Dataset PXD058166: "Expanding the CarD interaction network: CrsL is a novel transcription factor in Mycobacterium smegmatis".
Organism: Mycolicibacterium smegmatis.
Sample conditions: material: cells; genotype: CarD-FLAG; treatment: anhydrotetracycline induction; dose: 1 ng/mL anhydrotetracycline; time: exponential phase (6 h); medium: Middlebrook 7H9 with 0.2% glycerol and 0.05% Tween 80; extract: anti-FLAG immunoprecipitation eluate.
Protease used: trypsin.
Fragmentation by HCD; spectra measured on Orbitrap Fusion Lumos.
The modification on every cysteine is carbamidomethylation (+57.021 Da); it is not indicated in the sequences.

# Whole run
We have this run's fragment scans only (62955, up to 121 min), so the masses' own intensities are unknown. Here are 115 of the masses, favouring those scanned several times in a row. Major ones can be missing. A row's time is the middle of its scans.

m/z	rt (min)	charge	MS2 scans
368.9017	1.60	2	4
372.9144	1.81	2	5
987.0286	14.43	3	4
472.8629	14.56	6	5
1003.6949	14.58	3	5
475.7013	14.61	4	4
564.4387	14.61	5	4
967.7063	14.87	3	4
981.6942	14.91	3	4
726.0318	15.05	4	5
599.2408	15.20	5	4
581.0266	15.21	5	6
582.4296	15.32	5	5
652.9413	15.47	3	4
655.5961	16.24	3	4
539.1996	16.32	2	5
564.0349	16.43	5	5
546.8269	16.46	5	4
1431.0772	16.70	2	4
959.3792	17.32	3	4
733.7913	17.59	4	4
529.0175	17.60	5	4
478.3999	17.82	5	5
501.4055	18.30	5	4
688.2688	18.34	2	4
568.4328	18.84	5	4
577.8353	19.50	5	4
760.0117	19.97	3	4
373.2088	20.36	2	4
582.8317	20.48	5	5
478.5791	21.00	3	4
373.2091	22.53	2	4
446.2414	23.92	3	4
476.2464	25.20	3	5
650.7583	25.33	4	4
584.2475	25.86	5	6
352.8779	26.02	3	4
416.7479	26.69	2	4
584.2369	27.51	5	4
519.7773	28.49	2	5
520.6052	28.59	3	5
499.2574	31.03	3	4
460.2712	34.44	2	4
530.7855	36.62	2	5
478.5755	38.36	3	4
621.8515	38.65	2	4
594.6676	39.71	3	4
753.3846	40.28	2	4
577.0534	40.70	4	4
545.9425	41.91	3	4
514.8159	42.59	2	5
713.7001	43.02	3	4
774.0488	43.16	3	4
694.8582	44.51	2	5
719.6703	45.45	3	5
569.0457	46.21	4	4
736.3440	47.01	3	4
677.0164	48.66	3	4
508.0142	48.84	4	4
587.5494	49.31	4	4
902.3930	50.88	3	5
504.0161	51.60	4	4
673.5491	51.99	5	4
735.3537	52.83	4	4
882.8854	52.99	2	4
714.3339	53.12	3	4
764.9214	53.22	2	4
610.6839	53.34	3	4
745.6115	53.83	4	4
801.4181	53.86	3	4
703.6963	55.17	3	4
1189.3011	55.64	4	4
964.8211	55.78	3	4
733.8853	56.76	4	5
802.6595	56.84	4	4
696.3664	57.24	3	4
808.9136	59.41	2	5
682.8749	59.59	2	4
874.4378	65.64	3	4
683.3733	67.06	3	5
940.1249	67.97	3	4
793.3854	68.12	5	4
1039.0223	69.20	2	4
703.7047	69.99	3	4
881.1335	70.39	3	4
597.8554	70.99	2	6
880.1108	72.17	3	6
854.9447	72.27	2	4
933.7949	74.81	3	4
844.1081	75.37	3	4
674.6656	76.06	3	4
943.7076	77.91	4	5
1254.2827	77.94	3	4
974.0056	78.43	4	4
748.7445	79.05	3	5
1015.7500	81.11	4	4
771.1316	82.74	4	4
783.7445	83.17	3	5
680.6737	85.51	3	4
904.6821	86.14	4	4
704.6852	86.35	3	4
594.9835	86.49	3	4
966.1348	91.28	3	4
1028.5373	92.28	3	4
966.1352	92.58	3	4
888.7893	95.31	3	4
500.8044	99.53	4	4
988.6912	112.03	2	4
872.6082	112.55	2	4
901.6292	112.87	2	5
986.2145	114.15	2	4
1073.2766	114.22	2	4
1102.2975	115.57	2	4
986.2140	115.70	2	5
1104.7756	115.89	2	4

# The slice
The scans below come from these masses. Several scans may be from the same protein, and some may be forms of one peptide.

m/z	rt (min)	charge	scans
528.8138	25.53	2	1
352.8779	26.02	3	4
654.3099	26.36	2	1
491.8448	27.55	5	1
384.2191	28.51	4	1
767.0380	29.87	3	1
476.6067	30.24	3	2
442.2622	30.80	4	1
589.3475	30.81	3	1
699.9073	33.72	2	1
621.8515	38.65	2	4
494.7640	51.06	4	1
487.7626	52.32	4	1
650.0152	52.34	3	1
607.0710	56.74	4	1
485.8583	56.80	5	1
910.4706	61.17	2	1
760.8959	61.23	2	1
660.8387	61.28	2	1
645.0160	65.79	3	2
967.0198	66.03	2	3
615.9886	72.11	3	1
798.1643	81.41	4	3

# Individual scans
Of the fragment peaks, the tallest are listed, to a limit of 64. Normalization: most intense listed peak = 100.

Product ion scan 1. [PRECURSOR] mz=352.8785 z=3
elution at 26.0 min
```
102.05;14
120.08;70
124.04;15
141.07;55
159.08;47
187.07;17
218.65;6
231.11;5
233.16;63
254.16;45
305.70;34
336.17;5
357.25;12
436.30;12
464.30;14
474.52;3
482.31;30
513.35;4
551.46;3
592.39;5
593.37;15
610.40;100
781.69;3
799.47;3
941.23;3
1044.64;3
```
Matches:
1) GEFIPRPIK | 0.99
Peak annotations:
- 610.40: y5+
- 120.08: Imm-F
- 159.08: a2+
- 254.16: internal-PR
- 305.70: y5++
- 187.07: b2+
- 593.37: y5-NH3+
- 464.30: internal-IPRP
- 102.05: Imm-E
- 357.25: y3+
- 513.35: y4+

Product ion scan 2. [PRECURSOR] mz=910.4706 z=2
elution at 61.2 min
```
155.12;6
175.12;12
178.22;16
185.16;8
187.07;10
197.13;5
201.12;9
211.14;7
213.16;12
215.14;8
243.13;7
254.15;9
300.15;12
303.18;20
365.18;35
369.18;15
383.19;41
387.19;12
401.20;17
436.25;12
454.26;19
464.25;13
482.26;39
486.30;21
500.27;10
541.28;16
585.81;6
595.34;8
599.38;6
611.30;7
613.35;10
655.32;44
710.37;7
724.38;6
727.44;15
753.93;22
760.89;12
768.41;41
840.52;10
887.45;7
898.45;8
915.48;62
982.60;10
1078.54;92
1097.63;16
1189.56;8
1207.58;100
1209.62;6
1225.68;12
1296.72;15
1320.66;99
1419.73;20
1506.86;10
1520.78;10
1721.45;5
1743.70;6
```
Matches:
1) EGLTVLEYFINTHGAR | 0.99
Peak annotations:
- 1207.58: y10+
- 1320.66: y11+
- 1078.54: y9+
- 915.48: y8+
- 655.32: y6+
- 768.41: y7+
- 383.19: b4-H2O+
- 482.26: b5-H2O+
- 1419.73: y12+
- 303.18: y3+
- 401.20: b4+
- 541.28: y5+
- 300.15: b3+
- 175.12: y1+
- 760.89: y13++
- 213.16: internal-VL
- 500.27: b5+
- 187.07: b2+
- 613.35: b6+
- 1520.78: y13+
- 201.12: internal-TV
- 215.14: internal-LT
- 1189.56: y10-H2O+
- 595.34: b6-H2O+
- 898.45: y8-NH3+
- 185.16: internal-VL-CO
- 243.13: internal-LE
- 887.45: b8-H2O+
- 710.37: y12++
- 724.38: b7-H2O+
- 197.13: internal-LT-H2O

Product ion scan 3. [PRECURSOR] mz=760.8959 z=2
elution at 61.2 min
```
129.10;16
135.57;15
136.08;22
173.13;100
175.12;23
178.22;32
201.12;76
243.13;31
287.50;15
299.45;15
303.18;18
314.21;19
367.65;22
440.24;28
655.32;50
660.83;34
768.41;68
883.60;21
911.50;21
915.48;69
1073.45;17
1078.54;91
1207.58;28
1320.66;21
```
Compared with scan 2, the neutral mass is about 299.15 Da lighter. The peaks in common include scan 2's y1+, y3+, y6+, y7+, y8+, y9+, y10+ and y11+. Moved by the same mass: scan 2's b5+ to 201.12 (b2+ here), b6+ to 314.21 (b3+ here).
Matches:
1) TVLEYFINTHGAR | 0.99
Peak annotations:
- 173.13: a2+
- 1078.54: y9+
- 201.12: b2+
- 915.48: y8+
- 768.41: y7+
- 655.32: y6+
- 660.83: y11++
- 243.13: internal-LE
- 1207.58: y10+
- 440.24: y4+
- 175.12: y1+
- 136.08: Imm-Y
- 1320.66: y11+
- 314.21: b3+
- 303.18: y3+

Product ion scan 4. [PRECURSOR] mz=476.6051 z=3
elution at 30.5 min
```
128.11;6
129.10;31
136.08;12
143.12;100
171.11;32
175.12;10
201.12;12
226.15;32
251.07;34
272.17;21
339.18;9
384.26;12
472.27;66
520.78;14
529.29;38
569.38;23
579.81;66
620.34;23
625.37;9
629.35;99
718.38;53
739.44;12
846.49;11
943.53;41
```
Matches:
1) GLVTNPKGEFIPR | 0.99
Peak annotations:
- 143.12: a2+
- 629.35: y11++
- 579.81: y10++
- 472.27: y8++
- 718.38: y6+
- 943.53: y8+
- 529.29: y9++
- 226.15: internal-PK
- 171.11: b2+
- 620.34: y11-H2O++
- 272.17: y2+
- 520.78: y9-NH3++
- 201.12: internal-VT
- 846.49: y7+
- 175.12: y1+

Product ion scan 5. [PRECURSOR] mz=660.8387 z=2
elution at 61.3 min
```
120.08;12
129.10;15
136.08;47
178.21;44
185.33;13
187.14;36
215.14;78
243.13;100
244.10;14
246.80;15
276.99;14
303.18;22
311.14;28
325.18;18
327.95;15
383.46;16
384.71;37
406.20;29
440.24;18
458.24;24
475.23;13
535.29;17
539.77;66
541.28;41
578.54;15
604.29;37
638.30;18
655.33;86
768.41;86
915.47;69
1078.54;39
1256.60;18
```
Relative to scan 3, the neutral mass is about 200.11 Da lighter. The peaks in common include scan 3's y3+, y4+, y6+, y7+, y8+ and y9+.
Matches:
1) LEYFINTHGAR | 0.99
Peak annotations:
- 243.13: b2+
- 655.33: y6+
- 768.41: y7+
- 215.14: a2+
- 915.47: y8+
- 539.77: y9++
- 136.08: Imm-Y
- 541.28: y5+
- 1078.54: y9+
- 604.29: y10++
- 384.71: y7++
- 406.20: b3+
- 311.14: internal-YF
- 458.24: y8++
- 303.18: y3+
- 638.30: y6-NH3+
- 440.24: y4+
- 120.08: Imm-F

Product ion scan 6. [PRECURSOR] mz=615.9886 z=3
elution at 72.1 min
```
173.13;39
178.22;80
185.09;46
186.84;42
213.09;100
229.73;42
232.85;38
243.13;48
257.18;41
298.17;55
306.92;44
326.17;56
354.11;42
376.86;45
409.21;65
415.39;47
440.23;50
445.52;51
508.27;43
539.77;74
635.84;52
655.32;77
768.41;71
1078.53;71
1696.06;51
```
Matches:
1) (+26)-EGLTVLEYFINTHGAR | 0.40
Peak annotations:
- 213.09: b2+
- 655.32: y6+
- 539.77: y9++
- 1078.53: b9+
- 768.41: b7+
- 409.21: b4-H2O+
- 326.17: b3+
- 298.17: a3+
- 440.23: y4+
- 243.13: internal-LE
- 185.09: a2+
- 508.27: b5-H2O+

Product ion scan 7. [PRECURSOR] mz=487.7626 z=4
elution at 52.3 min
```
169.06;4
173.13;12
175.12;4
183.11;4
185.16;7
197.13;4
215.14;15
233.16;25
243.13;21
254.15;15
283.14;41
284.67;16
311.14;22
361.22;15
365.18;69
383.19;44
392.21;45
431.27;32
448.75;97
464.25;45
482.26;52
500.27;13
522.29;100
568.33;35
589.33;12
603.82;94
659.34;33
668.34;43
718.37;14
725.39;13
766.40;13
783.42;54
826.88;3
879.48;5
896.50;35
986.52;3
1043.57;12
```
Relative to scan 2, this peptide measures about 128.09 Da heavier. The peaks in common include that scan's b5+. Moved by the same mass: that scan's y3+ to 431.27 (y4+ here), y6+ to 783.42 (y7+ here), y7+ to 896.50 (y8+ here), y8+ to 1043.57 (y9+ here).
Matches:
1) EGLTVLEYFINTHGARK | 0.99
Peak annotations:
- 522.29: y9++
- 448.75: y8++
- 603.82: y10++
- 783.42: y7+
- 482.26: b5-H2O+
- 392.21: y7++
- 383.19: b4-H2O+
- 668.34: y11++
- 283.14: internal-YF-CO
- 568.33: y5+
- 896.50: y8+
- 659.34: y11-H2O++
- 431.27: y4+
- 311.14: internal-YF
- 243.13: internal-LE
- 284.67: y5++
- 215.14: internal-LT
- 500.27: b5+
- 766.40: y7-NH3+
- 1043.57: y9+
- 879.48: y8-NH3+
- 169.06: b2-H2O+
- 197.13: internal-LT-H2O

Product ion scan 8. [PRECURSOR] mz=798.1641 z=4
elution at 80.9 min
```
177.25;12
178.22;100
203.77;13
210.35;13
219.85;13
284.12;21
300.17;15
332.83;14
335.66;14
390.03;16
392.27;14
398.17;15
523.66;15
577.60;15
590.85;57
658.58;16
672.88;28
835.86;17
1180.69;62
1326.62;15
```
Matches:
1) IWQDATEEVGKALEEFYPADNPIITIVK | 0.60
Peak annotations:
- 1180.69: y11+
- 590.85: y11++
- 284.12: internal-PAD
- 398.17: internal-PADN
- 300.17: b2+
- 392.27: y7++

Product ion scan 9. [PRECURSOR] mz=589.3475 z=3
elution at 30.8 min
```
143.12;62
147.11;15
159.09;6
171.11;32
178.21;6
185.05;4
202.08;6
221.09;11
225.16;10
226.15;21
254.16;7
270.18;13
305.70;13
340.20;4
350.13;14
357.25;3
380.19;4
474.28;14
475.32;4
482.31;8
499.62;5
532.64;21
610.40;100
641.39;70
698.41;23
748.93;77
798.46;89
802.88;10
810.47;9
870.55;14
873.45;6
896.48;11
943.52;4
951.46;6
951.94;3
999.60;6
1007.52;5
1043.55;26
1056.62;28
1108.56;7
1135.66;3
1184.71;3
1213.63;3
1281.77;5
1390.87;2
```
Compared with scan 4, this peptide measures about 338.23 Da heavier. The peaks in common include that scan's b2+. Moved by the same mass, divided by the ion's charge: that scan's y2+ to 610.40 (y5+ here), y6+ to 1056.62 (y9+ here), y7+ to 1184.71 (y10+ here), y8+ to 1281.77 (y11+ here), y8++ to 641.39 (y11++ here).
Matches:
1) GLVTNPKGEFIPRPIK | 0.99
Peak annotations:
- 610.40: y5+
- 798.46: y14++
- 748.93: y13++
- 641.39: y11++
- 143.12: a2+
- 171.11: b2+
- 1056.62: y9+
- 1043.55: b10+
- 698.41: y12++
- 532.64: y14+++
- 226.15: internal-PK
- 147.11: y1+
- 870.55: y7+
- 305.70: y5++
- 270.18: b3+
- 896.48: b9+
- 810.47: b15++
- 254.16: internal-PR
- 999.60: y8+
- 499.62: y13+++
- 1281.77: y11+
- 340.20: internal-NPK
- 1184.71: y10+
- 357.25: y3+
Likely also present: YGEYFTGAM(ox)GAESIKK, charge 3, m/z 589.95; its peaks: b2+ 221.09, b3+ 350.13, y4+ 475.32, y10+ 1007.52, y11+ 1108.56

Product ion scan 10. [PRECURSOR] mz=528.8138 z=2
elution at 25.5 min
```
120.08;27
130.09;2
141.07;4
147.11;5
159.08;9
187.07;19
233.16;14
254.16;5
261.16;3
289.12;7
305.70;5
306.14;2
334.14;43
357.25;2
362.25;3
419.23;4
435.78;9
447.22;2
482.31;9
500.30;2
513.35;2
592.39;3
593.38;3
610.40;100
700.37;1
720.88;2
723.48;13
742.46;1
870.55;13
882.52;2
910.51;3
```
Same neutral mass as scan 1, at another charge and at about the same time. Recurring here: scan 1's b2+, y3+, y4+, y5+ and y5++.
Matches:
1) GEFIPRPIK | 0.99
Peak annotations:
- 610.40: y5+
- 334.14: b3+
- 120.08: Imm-F
- 187.07: b2+
- 233.16: internal-FI-CO
- 723.48: y6+
- 870.55: y7+
- 159.08: a2+
- 435.78: y7++
- 254.16: internal-PR
- 305.70: y5++
- 147.11: y1+
- 419.23: a4+
- 593.38: y5-NH3+
- 362.25: y6++
- 261.16: internal-FI
- 910.51: b8+
- 130.09: y1-NH3+
- 357.25: y3+
- 513.35: y4+
- 447.22: b4+
- 306.14: a3+
- 882.52: a8+
- 500.30: y8++
- 700.37: b6+

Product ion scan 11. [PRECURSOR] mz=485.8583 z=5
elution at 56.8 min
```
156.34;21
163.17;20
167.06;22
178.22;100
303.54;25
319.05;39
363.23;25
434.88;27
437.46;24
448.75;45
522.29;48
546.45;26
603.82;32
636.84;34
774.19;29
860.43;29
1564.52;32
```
Relative to scan 7, this peptide measures about 477.23 Da heavier. The peaks in common include scan 7's y8++, y9++ and y10++.
Matches:
1) SSFREGLTVLEYFINTHGARK | 0.60
Peak annotations:
- 522.29: y9++
- 448.75: y8++
- 603.82: y10++
- 860.43: b8-H2O+

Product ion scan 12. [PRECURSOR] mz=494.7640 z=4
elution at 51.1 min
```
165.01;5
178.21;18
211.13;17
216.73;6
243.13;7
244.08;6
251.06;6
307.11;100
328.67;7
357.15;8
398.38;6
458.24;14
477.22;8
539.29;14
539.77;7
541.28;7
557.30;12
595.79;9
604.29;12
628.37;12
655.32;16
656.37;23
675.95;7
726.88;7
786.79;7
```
Relative to scan 2, the neutral mass is about 156.10 Da heavier. The peaks in common include that scan's y5+ and y6+. Shifted by that mass: that scan's b4+ to 557.30 (b5+ here), b5+ to 656.37 (b6+ here).
Matches:
1) REGLTVLEYFINTHGAR | 0.90
Peak annotations:
- 656.37: b6+
- 655.32: y6+
- 539.29: b5-H2O+
- 458.24: y8++
- 557.30: b5+
- 628.37: a6+
- 604.29: y10++
- 541.28: y5+
- 539.77: y9++

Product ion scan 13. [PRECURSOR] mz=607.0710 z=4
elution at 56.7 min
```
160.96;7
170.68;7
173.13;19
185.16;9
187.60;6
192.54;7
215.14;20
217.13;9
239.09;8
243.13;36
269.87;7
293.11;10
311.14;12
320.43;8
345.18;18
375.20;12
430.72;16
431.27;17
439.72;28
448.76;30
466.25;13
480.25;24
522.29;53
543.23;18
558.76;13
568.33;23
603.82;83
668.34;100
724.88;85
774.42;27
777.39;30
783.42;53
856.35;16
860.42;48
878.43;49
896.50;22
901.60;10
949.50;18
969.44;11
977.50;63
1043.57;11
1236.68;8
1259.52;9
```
Against scan 7, the neutral mass is about 477.23 Da heavier. Shared peaks include that scan's y5+, y7+, y8+, y8++, y9+, y9++, y10++ and y11++. Moved by the same mass: scan 7's b5+ to 977.50 (b9+ here).
Matches:
1) SSFREGLTVLEYFINTHGARK | 0.99
Peak annotations:
- 668.34: y11++
- 724.88: y12++
- 603.82: y10++
- 977.50: b9+
- 783.42: y7+
- 522.29: y9++
- 878.43: b8+
- 860.42: b8-H2O+
- 243.13: internal-LE
- 777.39: b7+
- 448.76: y8++
- 439.72: b8++
- 774.42: y13++
- 480.25: b9-H2O++
- 568.33: y5+
- 896.50: y8+
- 215.14: internal-LT
- 949.50: a9+
- 431.27: y4+
- 430.72: b8-H2O++
- 311.14: internal-YF
- 375.20: internal-FIN
- 1043.57: y9+
- 293.11: internal-EY

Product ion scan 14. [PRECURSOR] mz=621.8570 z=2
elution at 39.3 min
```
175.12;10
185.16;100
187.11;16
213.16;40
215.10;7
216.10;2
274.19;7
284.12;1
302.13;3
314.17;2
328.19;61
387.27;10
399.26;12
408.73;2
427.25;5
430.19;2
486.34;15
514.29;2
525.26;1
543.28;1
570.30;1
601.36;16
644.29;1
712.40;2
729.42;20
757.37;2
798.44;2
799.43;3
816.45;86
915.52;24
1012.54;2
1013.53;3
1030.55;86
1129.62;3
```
Matches:
1) LVDVSQDVIVR | 0.99
Peak annotations:
- 185.16: a2+
- 1030.55: y9+
- 816.45: y7+
- 328.19: b3+
- 213.16: b2+
- 915.52: y8+
- 729.42: y6+
- 187.11: internal-VS
- 601.36: y5+
- 486.34: y4+
- 399.26: a4+
- 387.27: y3+
- 175.12: y1+
- 215.10: internal-VD
- 274.19: y2+
- 427.25: b4+
- 1129.62: y10+
- 1013.53: y9-NH3+
- 302.13: internal-DVS
- 799.43: y7-NH3+
- 314.17: internal-VDV
- 430.19: internal-DVSQ
- 1012.54: y9-H2O+
- 712.40: y6-NH3+
- 798.44: y7-H2O+
- 514.29: b5+
- 408.73: y7++
- 757.37: b7+
- 216.10: internal-SQ
- 284.12: internal-DVS-H2O

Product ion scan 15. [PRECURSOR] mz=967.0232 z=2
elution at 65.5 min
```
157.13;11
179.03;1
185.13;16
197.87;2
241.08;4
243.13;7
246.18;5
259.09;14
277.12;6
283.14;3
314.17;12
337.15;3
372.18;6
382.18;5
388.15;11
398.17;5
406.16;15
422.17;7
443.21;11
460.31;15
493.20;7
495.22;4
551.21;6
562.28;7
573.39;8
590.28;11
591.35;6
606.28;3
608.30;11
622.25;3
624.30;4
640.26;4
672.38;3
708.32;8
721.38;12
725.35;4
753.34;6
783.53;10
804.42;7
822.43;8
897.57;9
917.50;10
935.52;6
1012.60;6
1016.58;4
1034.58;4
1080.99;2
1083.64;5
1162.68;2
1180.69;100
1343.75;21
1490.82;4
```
Matches:
1) ALEEFYPADNPIITIVK | 0.99
Peak annotations:
- 1180.69: y11+
- 1343.75: y12+
- 185.13: b2+
- 460.31: y4+
- 406.16: internal-EEF
- 259.09: internal-EE
- 314.17: b3+
- 443.21: b4+
- 157.13: a2+
- 388.15: internal-EEF-H2O
- 608.30: internal-PADNPI
- 590.28: b5+
- 783.53: y7+
- 897.57: y8+
- 573.39: y5+
- 562.28: a5+
- 243.13: internal-LE
- 372.18: internal-LEE
- 277.12: internal-EF
- 753.34: b6+
- 1012.60: y9+
- 1083.64: y10+
- 398.17: internal-PADN
- 246.18: y2+
- 495.22: internal-PADNP
- 1490.82: y13+
- 241.08: internal-EE-H2O
- 725.35: a6+
- 672.38: y12++
- 1162.68: y11-H2O+

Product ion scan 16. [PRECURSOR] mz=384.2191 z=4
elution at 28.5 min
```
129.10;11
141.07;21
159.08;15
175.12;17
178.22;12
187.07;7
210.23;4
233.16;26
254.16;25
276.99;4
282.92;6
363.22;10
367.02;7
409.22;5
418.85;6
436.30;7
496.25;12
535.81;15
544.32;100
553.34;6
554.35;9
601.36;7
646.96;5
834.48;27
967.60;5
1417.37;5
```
Against scan 1, the neutral mass is about 477.23 Da heavier. Shared peaks include that scan's b2+. Moved by the same mass, divided by the ion's charge: scan 1's y3+ to 834.48 (y7+ here), y5++ to 544.32 (y9++ here).
Matches:
1) GEFIPRPIKSSFR | 0.99
Peak annotations:
- 544.32: y9++
- 834.48: y7+
- 254.16: internal-PR
- 175.12: y1+
- 535.81: y9-NH3++
- 159.08: a2+
- 496.25: y4+
- 363.22: y9+++
- 187.07: b2+
- 409.22: y3+

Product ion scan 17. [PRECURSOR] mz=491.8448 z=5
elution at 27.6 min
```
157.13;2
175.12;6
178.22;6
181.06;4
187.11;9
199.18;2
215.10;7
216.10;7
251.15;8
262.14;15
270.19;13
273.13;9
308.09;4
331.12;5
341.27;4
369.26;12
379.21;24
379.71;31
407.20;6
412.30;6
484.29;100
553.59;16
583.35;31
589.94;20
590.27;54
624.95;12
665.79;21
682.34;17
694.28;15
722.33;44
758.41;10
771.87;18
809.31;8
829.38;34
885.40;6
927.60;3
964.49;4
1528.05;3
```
Matches:
1) RLVDVSQDVIVREHDCETER | 0.99
Peak annotations:
- 484.29: b4+
- 722.33: y11++
- 829.38: y13++
- 583.35: b5+
- 665.79: y10++
- 771.87: y12++
- 694.28: y5+
- 270.19: b2+
- 624.95: y15+++
- 369.26: b3+
- 187.11: internal-VS
- 809.31: y6+
- 215.10: internal-VD
- 216.10: internal-SQ
- 175.12: y1+
- 331.12: internal-SQD
- 341.27: a3+

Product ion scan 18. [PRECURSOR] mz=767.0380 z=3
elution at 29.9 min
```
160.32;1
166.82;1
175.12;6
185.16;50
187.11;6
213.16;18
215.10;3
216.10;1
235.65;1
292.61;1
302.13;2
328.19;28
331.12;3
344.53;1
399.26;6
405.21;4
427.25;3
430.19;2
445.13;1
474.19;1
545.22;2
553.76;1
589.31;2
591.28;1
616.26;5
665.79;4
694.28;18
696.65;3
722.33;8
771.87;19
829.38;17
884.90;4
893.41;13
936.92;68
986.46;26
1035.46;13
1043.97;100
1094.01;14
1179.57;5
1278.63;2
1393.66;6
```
Relative to scan 17, the neutral mass is about 156.10 Da lighter. Shared peaks include scan 17's y1+, y5+, y10++, y11++, y12++ and y13++. Shifted by that mass: that scan's b3+ to 213.16 (b2+ here), b4+ to 328.19 (b3+ here), b5+ to 427.25 (b4+ here).
Matches:
1) LVDVSQDVIVREHDCETER | 0.99
Peak annotations:
- 1043.97: y17++
- 936.92: y15++
- 185.16: a2+
- 328.19: b3+
- 986.46: y16++
- 771.87: y12++
- 213.16: b2+
- 694.28: y5+
- 829.38: y13++
- 1035.46: y17-NH3++
- 893.41: y14++
- 722.33: y11++
- 187.11: internal-VS
- 399.26: a4+
- 175.12: y1+
- 616.26: y9++
- 884.90: y14-NH3++
- 665.79: y10++
- 405.21: y3+
- 427.25: b4+
- 215.10: internal-VD
- 331.12: internal-SQD
- 430.19: internal-DVSQ
- 302.13: internal-DVS
- 216.10: internal-SQ

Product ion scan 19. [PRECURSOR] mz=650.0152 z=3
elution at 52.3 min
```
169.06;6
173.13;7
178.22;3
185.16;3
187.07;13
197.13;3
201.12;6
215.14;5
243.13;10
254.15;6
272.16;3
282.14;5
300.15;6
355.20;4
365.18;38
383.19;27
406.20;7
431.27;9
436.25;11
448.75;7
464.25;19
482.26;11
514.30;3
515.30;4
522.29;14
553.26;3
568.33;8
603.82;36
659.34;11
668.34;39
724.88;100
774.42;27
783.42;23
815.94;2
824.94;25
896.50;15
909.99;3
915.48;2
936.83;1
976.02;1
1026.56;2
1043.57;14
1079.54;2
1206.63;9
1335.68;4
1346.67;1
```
Same neutral mass as scan 7, in a different charge state and at about the same time. The peaks in common include scan 7's y5+, y7+, y8+, y8++, y9+, y9++, y10++ and y11++.
Matches:
1) EGLTVLEYFINTHGARK | 0.99
Peak annotations:
- 724.88: y12++
- 668.34: y11++
- 603.82: y10++
- 774.42: y13++
- 383.19: b4-H2O+
- 824.94: y14++
- 783.42: y7+
- 896.50: y8+
- 1043.57: y9+
- 522.29: y9++
- 187.07: b2+
- 482.26: b5-H2O+
- 659.34: y11-H2O++
- 243.13: internal-LE
- 1206.63: y10+
- 431.27: y4+
- 568.33: y5+
- 448.75: y8++
- 406.20: internal-LEY
- 173.13: internal-TV-CO
- 300.15: b3+
- 201.12: internal-TV
- 169.06: b2-H2O+
- 215.14: internal-LT
- 282.14: b3-H2O+
- 1335.68: y11+
- 553.26: internal-LEYF
- 909.99: y16++
- 197.13: internal-LT-H2O
- 272.16: a3+
- 815.94: y14-H2O++

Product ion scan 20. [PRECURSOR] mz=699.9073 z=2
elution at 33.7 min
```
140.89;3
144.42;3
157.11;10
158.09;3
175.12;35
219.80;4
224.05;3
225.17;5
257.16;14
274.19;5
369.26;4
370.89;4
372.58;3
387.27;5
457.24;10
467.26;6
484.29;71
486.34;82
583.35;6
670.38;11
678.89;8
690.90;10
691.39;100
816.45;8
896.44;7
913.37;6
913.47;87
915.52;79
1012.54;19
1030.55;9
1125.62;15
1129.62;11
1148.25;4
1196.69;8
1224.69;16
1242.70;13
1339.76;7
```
Relative to scan 14, the neutral mass is about 156.10 Da heavier. Recurring here: scan 14's y1+, y2+, y3+, y4+, y7+, y8+, y9+ and y10+. Shifted by that mass: that scan's b2+ to 369.26 (b3+ here), b3+ to 484.29 (b4+ here), b4+ to 583.35 (b5+ here), b5+ to 670.38 (b6+ here), b7+ to 913.47 (b8+ here).
Matches:
1) RLVDVSQDVIVR | 0.99
Peak annotations:
- 691.39: p-NH3++
- 913.47: b8+
- 486.34: y4+
- 915.52: y8+
- 484.29: b4+
- 175.12: y1+
- 1012.54: b9+
- 1224.69: b11+
- 1125.62: b10+
- 257.16: y2-NH3+
- 1242.70: y11+
- 1129.62: y10+
- 670.38: b6+
- 157.11: y1-H2O+
- 690.90: p-H2O++
- 457.24: b8++
- 1030.55: y9+
- 816.45: y7+
- 1196.69: a11+
- 896.44: b8-NH3+
- 467.26: b4-NH3+
- 583.35: b5+
- 387.27: y3+
- 274.19: y2+
- 369.26: b3+
- 158.09: y1-NH3+

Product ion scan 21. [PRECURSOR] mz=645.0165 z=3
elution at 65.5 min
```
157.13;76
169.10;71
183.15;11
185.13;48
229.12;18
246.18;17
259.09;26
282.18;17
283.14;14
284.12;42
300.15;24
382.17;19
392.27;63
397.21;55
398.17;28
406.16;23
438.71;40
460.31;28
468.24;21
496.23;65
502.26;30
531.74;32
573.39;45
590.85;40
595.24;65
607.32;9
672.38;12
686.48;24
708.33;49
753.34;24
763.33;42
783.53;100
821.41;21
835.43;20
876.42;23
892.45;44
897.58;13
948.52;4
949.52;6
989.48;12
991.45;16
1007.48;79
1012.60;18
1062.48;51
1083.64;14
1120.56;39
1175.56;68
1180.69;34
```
The same neutral mass as scan 15, in a different charge state and at about the same time. Shared peaks include scan 15's y4+, y5+, y7+, y8+, y9+, y10+, y11+ and y12++.
Matches:
1) ALEEFYPADNPIITIVK | 0.99
Peak annotations:
- 783.53: y7+
- 157.13: a2+
- 392.27: y7++
- 185.13: b2+
- 573.39: y5+
- 284.12: internal-PAD
- 590.85: y11++
- 1180.69: y11+
- 460.31: y4+
- 398.17: internal-PADN
- 686.48: y6+
- 753.34: b6+
- 406.16: internal-EEF
- 1012.60: y9+
- 246.18: y2+
- 1083.64: y10+
- 897.58: y8+
- 672.38: y12++

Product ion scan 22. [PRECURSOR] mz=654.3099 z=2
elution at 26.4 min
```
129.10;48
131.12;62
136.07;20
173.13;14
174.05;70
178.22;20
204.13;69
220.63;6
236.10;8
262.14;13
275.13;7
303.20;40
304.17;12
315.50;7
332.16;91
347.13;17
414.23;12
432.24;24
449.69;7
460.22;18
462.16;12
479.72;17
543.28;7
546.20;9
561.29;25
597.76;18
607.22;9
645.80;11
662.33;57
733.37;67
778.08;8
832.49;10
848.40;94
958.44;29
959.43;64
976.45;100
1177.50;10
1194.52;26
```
Matches:
1) IW(diox)QDATEEVGK | 0.90
Peak annotations:
- 976.45: y9+
- 848.40: y8+
- 332.16: b2+
- 204.13: y2+
- 733.37: y7+
- 959.43: y9-NH3+
- 662.33: y6+
- 129.10: y1-H2O+
- 303.20: y3+
- 958.44: y9-H2O+
- 1194.52: y10+
- 561.29: y5+
- 432.24: y4+
- 460.22: b3+
- 597.76: y10++
- 347.13: internal-W(diox)Q
- 479.72: y9-H2O++
- 462.16: internal-W(diox)QD
- 414.23: y4-H2O+
- 304.17: a2+
- 1177.50: y10-NH3+
- 543.28: y5-H2O+

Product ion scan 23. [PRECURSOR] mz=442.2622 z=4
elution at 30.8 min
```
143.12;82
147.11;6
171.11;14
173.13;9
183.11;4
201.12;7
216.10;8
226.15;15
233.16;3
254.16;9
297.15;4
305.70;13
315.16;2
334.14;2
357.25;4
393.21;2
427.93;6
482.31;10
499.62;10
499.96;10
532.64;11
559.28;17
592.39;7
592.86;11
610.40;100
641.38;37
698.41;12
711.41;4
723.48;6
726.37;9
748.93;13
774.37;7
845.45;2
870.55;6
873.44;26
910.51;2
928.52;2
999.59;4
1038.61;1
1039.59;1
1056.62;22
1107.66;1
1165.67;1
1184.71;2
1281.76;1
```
The same neutral mass as scan 9, in a different charge state and at about the same time. Recurring here: that scan's y9+, y10+, y11+, y11++, y12++, y13++, y13+++ and y14+++.
Matches:
1) GLVTNPKGEFIPRPIK | 0.99
Peak annotations:
- 610.40: y5+
- 143.12: a2+
- 641.38: y11++
- 1056.62: y9+
- 559.28: internal-PKGEF
- 226.15: internal-PK
- 171.11: b2+
- 305.70: y5++
- 748.93: y13++
- 698.41: y12++
- 532.64: y14+++
- 592.86: y10++
- 499.96: y13+++ isotope
- 499.62: y13+++
- 254.16: internal-PR
- 173.13: internal-VT-CO
- 216.10: internal-TN
- 201.12: internal-VT
- 147.11: y1+
- 870.55: y7+
- 723.48: y6+
- 427.93: y11+++
- 297.15: internal-VTN-H2O
- 357.25: y3+
- 999.59: y8+
- 183.11: internal-VT-H2O
- 334.14: internal-GEF
- 1184.71: y10+
- 315.16: internal-VTN
- 1281.76: y11+
- 1039.59: y9-NH3+
- 1038.61: y9-H2O+

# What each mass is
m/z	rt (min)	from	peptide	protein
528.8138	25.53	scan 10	GEFIPRPIK	rpoC
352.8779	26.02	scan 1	GEFIPRPIK	rpoC
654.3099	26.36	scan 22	IW(diox)QDATEEVGK	rpoC
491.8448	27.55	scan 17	RLVDVSQDVIVREHDCETER	rpoC
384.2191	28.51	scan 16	GEFIPRPIKSSFR	rpoC
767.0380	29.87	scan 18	LVDVSQDVIVREHDCETER	rpoC
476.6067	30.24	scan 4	GLVTNPKGEFIPR	rpoC
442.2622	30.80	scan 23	GLVTNPKGEFIPRPIK	rpoC
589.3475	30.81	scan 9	GLVTNPKGEFIPRPIK	rpoC
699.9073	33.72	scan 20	RLVDVSQDVIVR	rpoC
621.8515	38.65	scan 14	LVDVSQDVIVR	rpoC
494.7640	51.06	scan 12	REGLTVLEYFINTHGAR	rpoC
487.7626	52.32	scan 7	EGLTVLEYFINTHGARK	rpoC
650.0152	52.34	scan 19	EGLTVLEYFINTHGARK	rpoC
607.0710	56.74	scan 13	SSFREGLTVLEYFINTHGARK	rpoC
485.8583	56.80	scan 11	SSFREGLTVLEYFINTHGARK (uncertain)	rpoC, if the peptide is right
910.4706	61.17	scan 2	EGLTVLEYFINTHGAR	rpoC
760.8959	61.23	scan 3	TVLEYFINTHGAR	rpoC
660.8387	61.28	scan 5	LEYFINTHGAR	rpoC
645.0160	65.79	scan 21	ALEEFYPADNPIITIVK	rpoC
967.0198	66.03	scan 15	ALEEFYPADNPIITIVK	rpoC
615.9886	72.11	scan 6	(+26)-EGLTVLEYFINTHGAR (only a guess)	rpoC, if the peptide is right
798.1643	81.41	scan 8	IWQDATEEVGKALEEFYPADNPIITIVK (uncertain)	rpoC, if the peptide is right

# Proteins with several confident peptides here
- Scans 1, 2, 3, 4, 5, 7, 9, 10, 12, 13, 14, 15, 16, 17, 18, 19, 20, 21, 22 and 23: 16 peptides of DNA-directed RNA polymerase subunit beta' (rpoC, A0QS66). These scans cover residues 776-803, 821-857 and 875-894 of its 1317 residues. Scans 6, 8 and 11 may belong here too.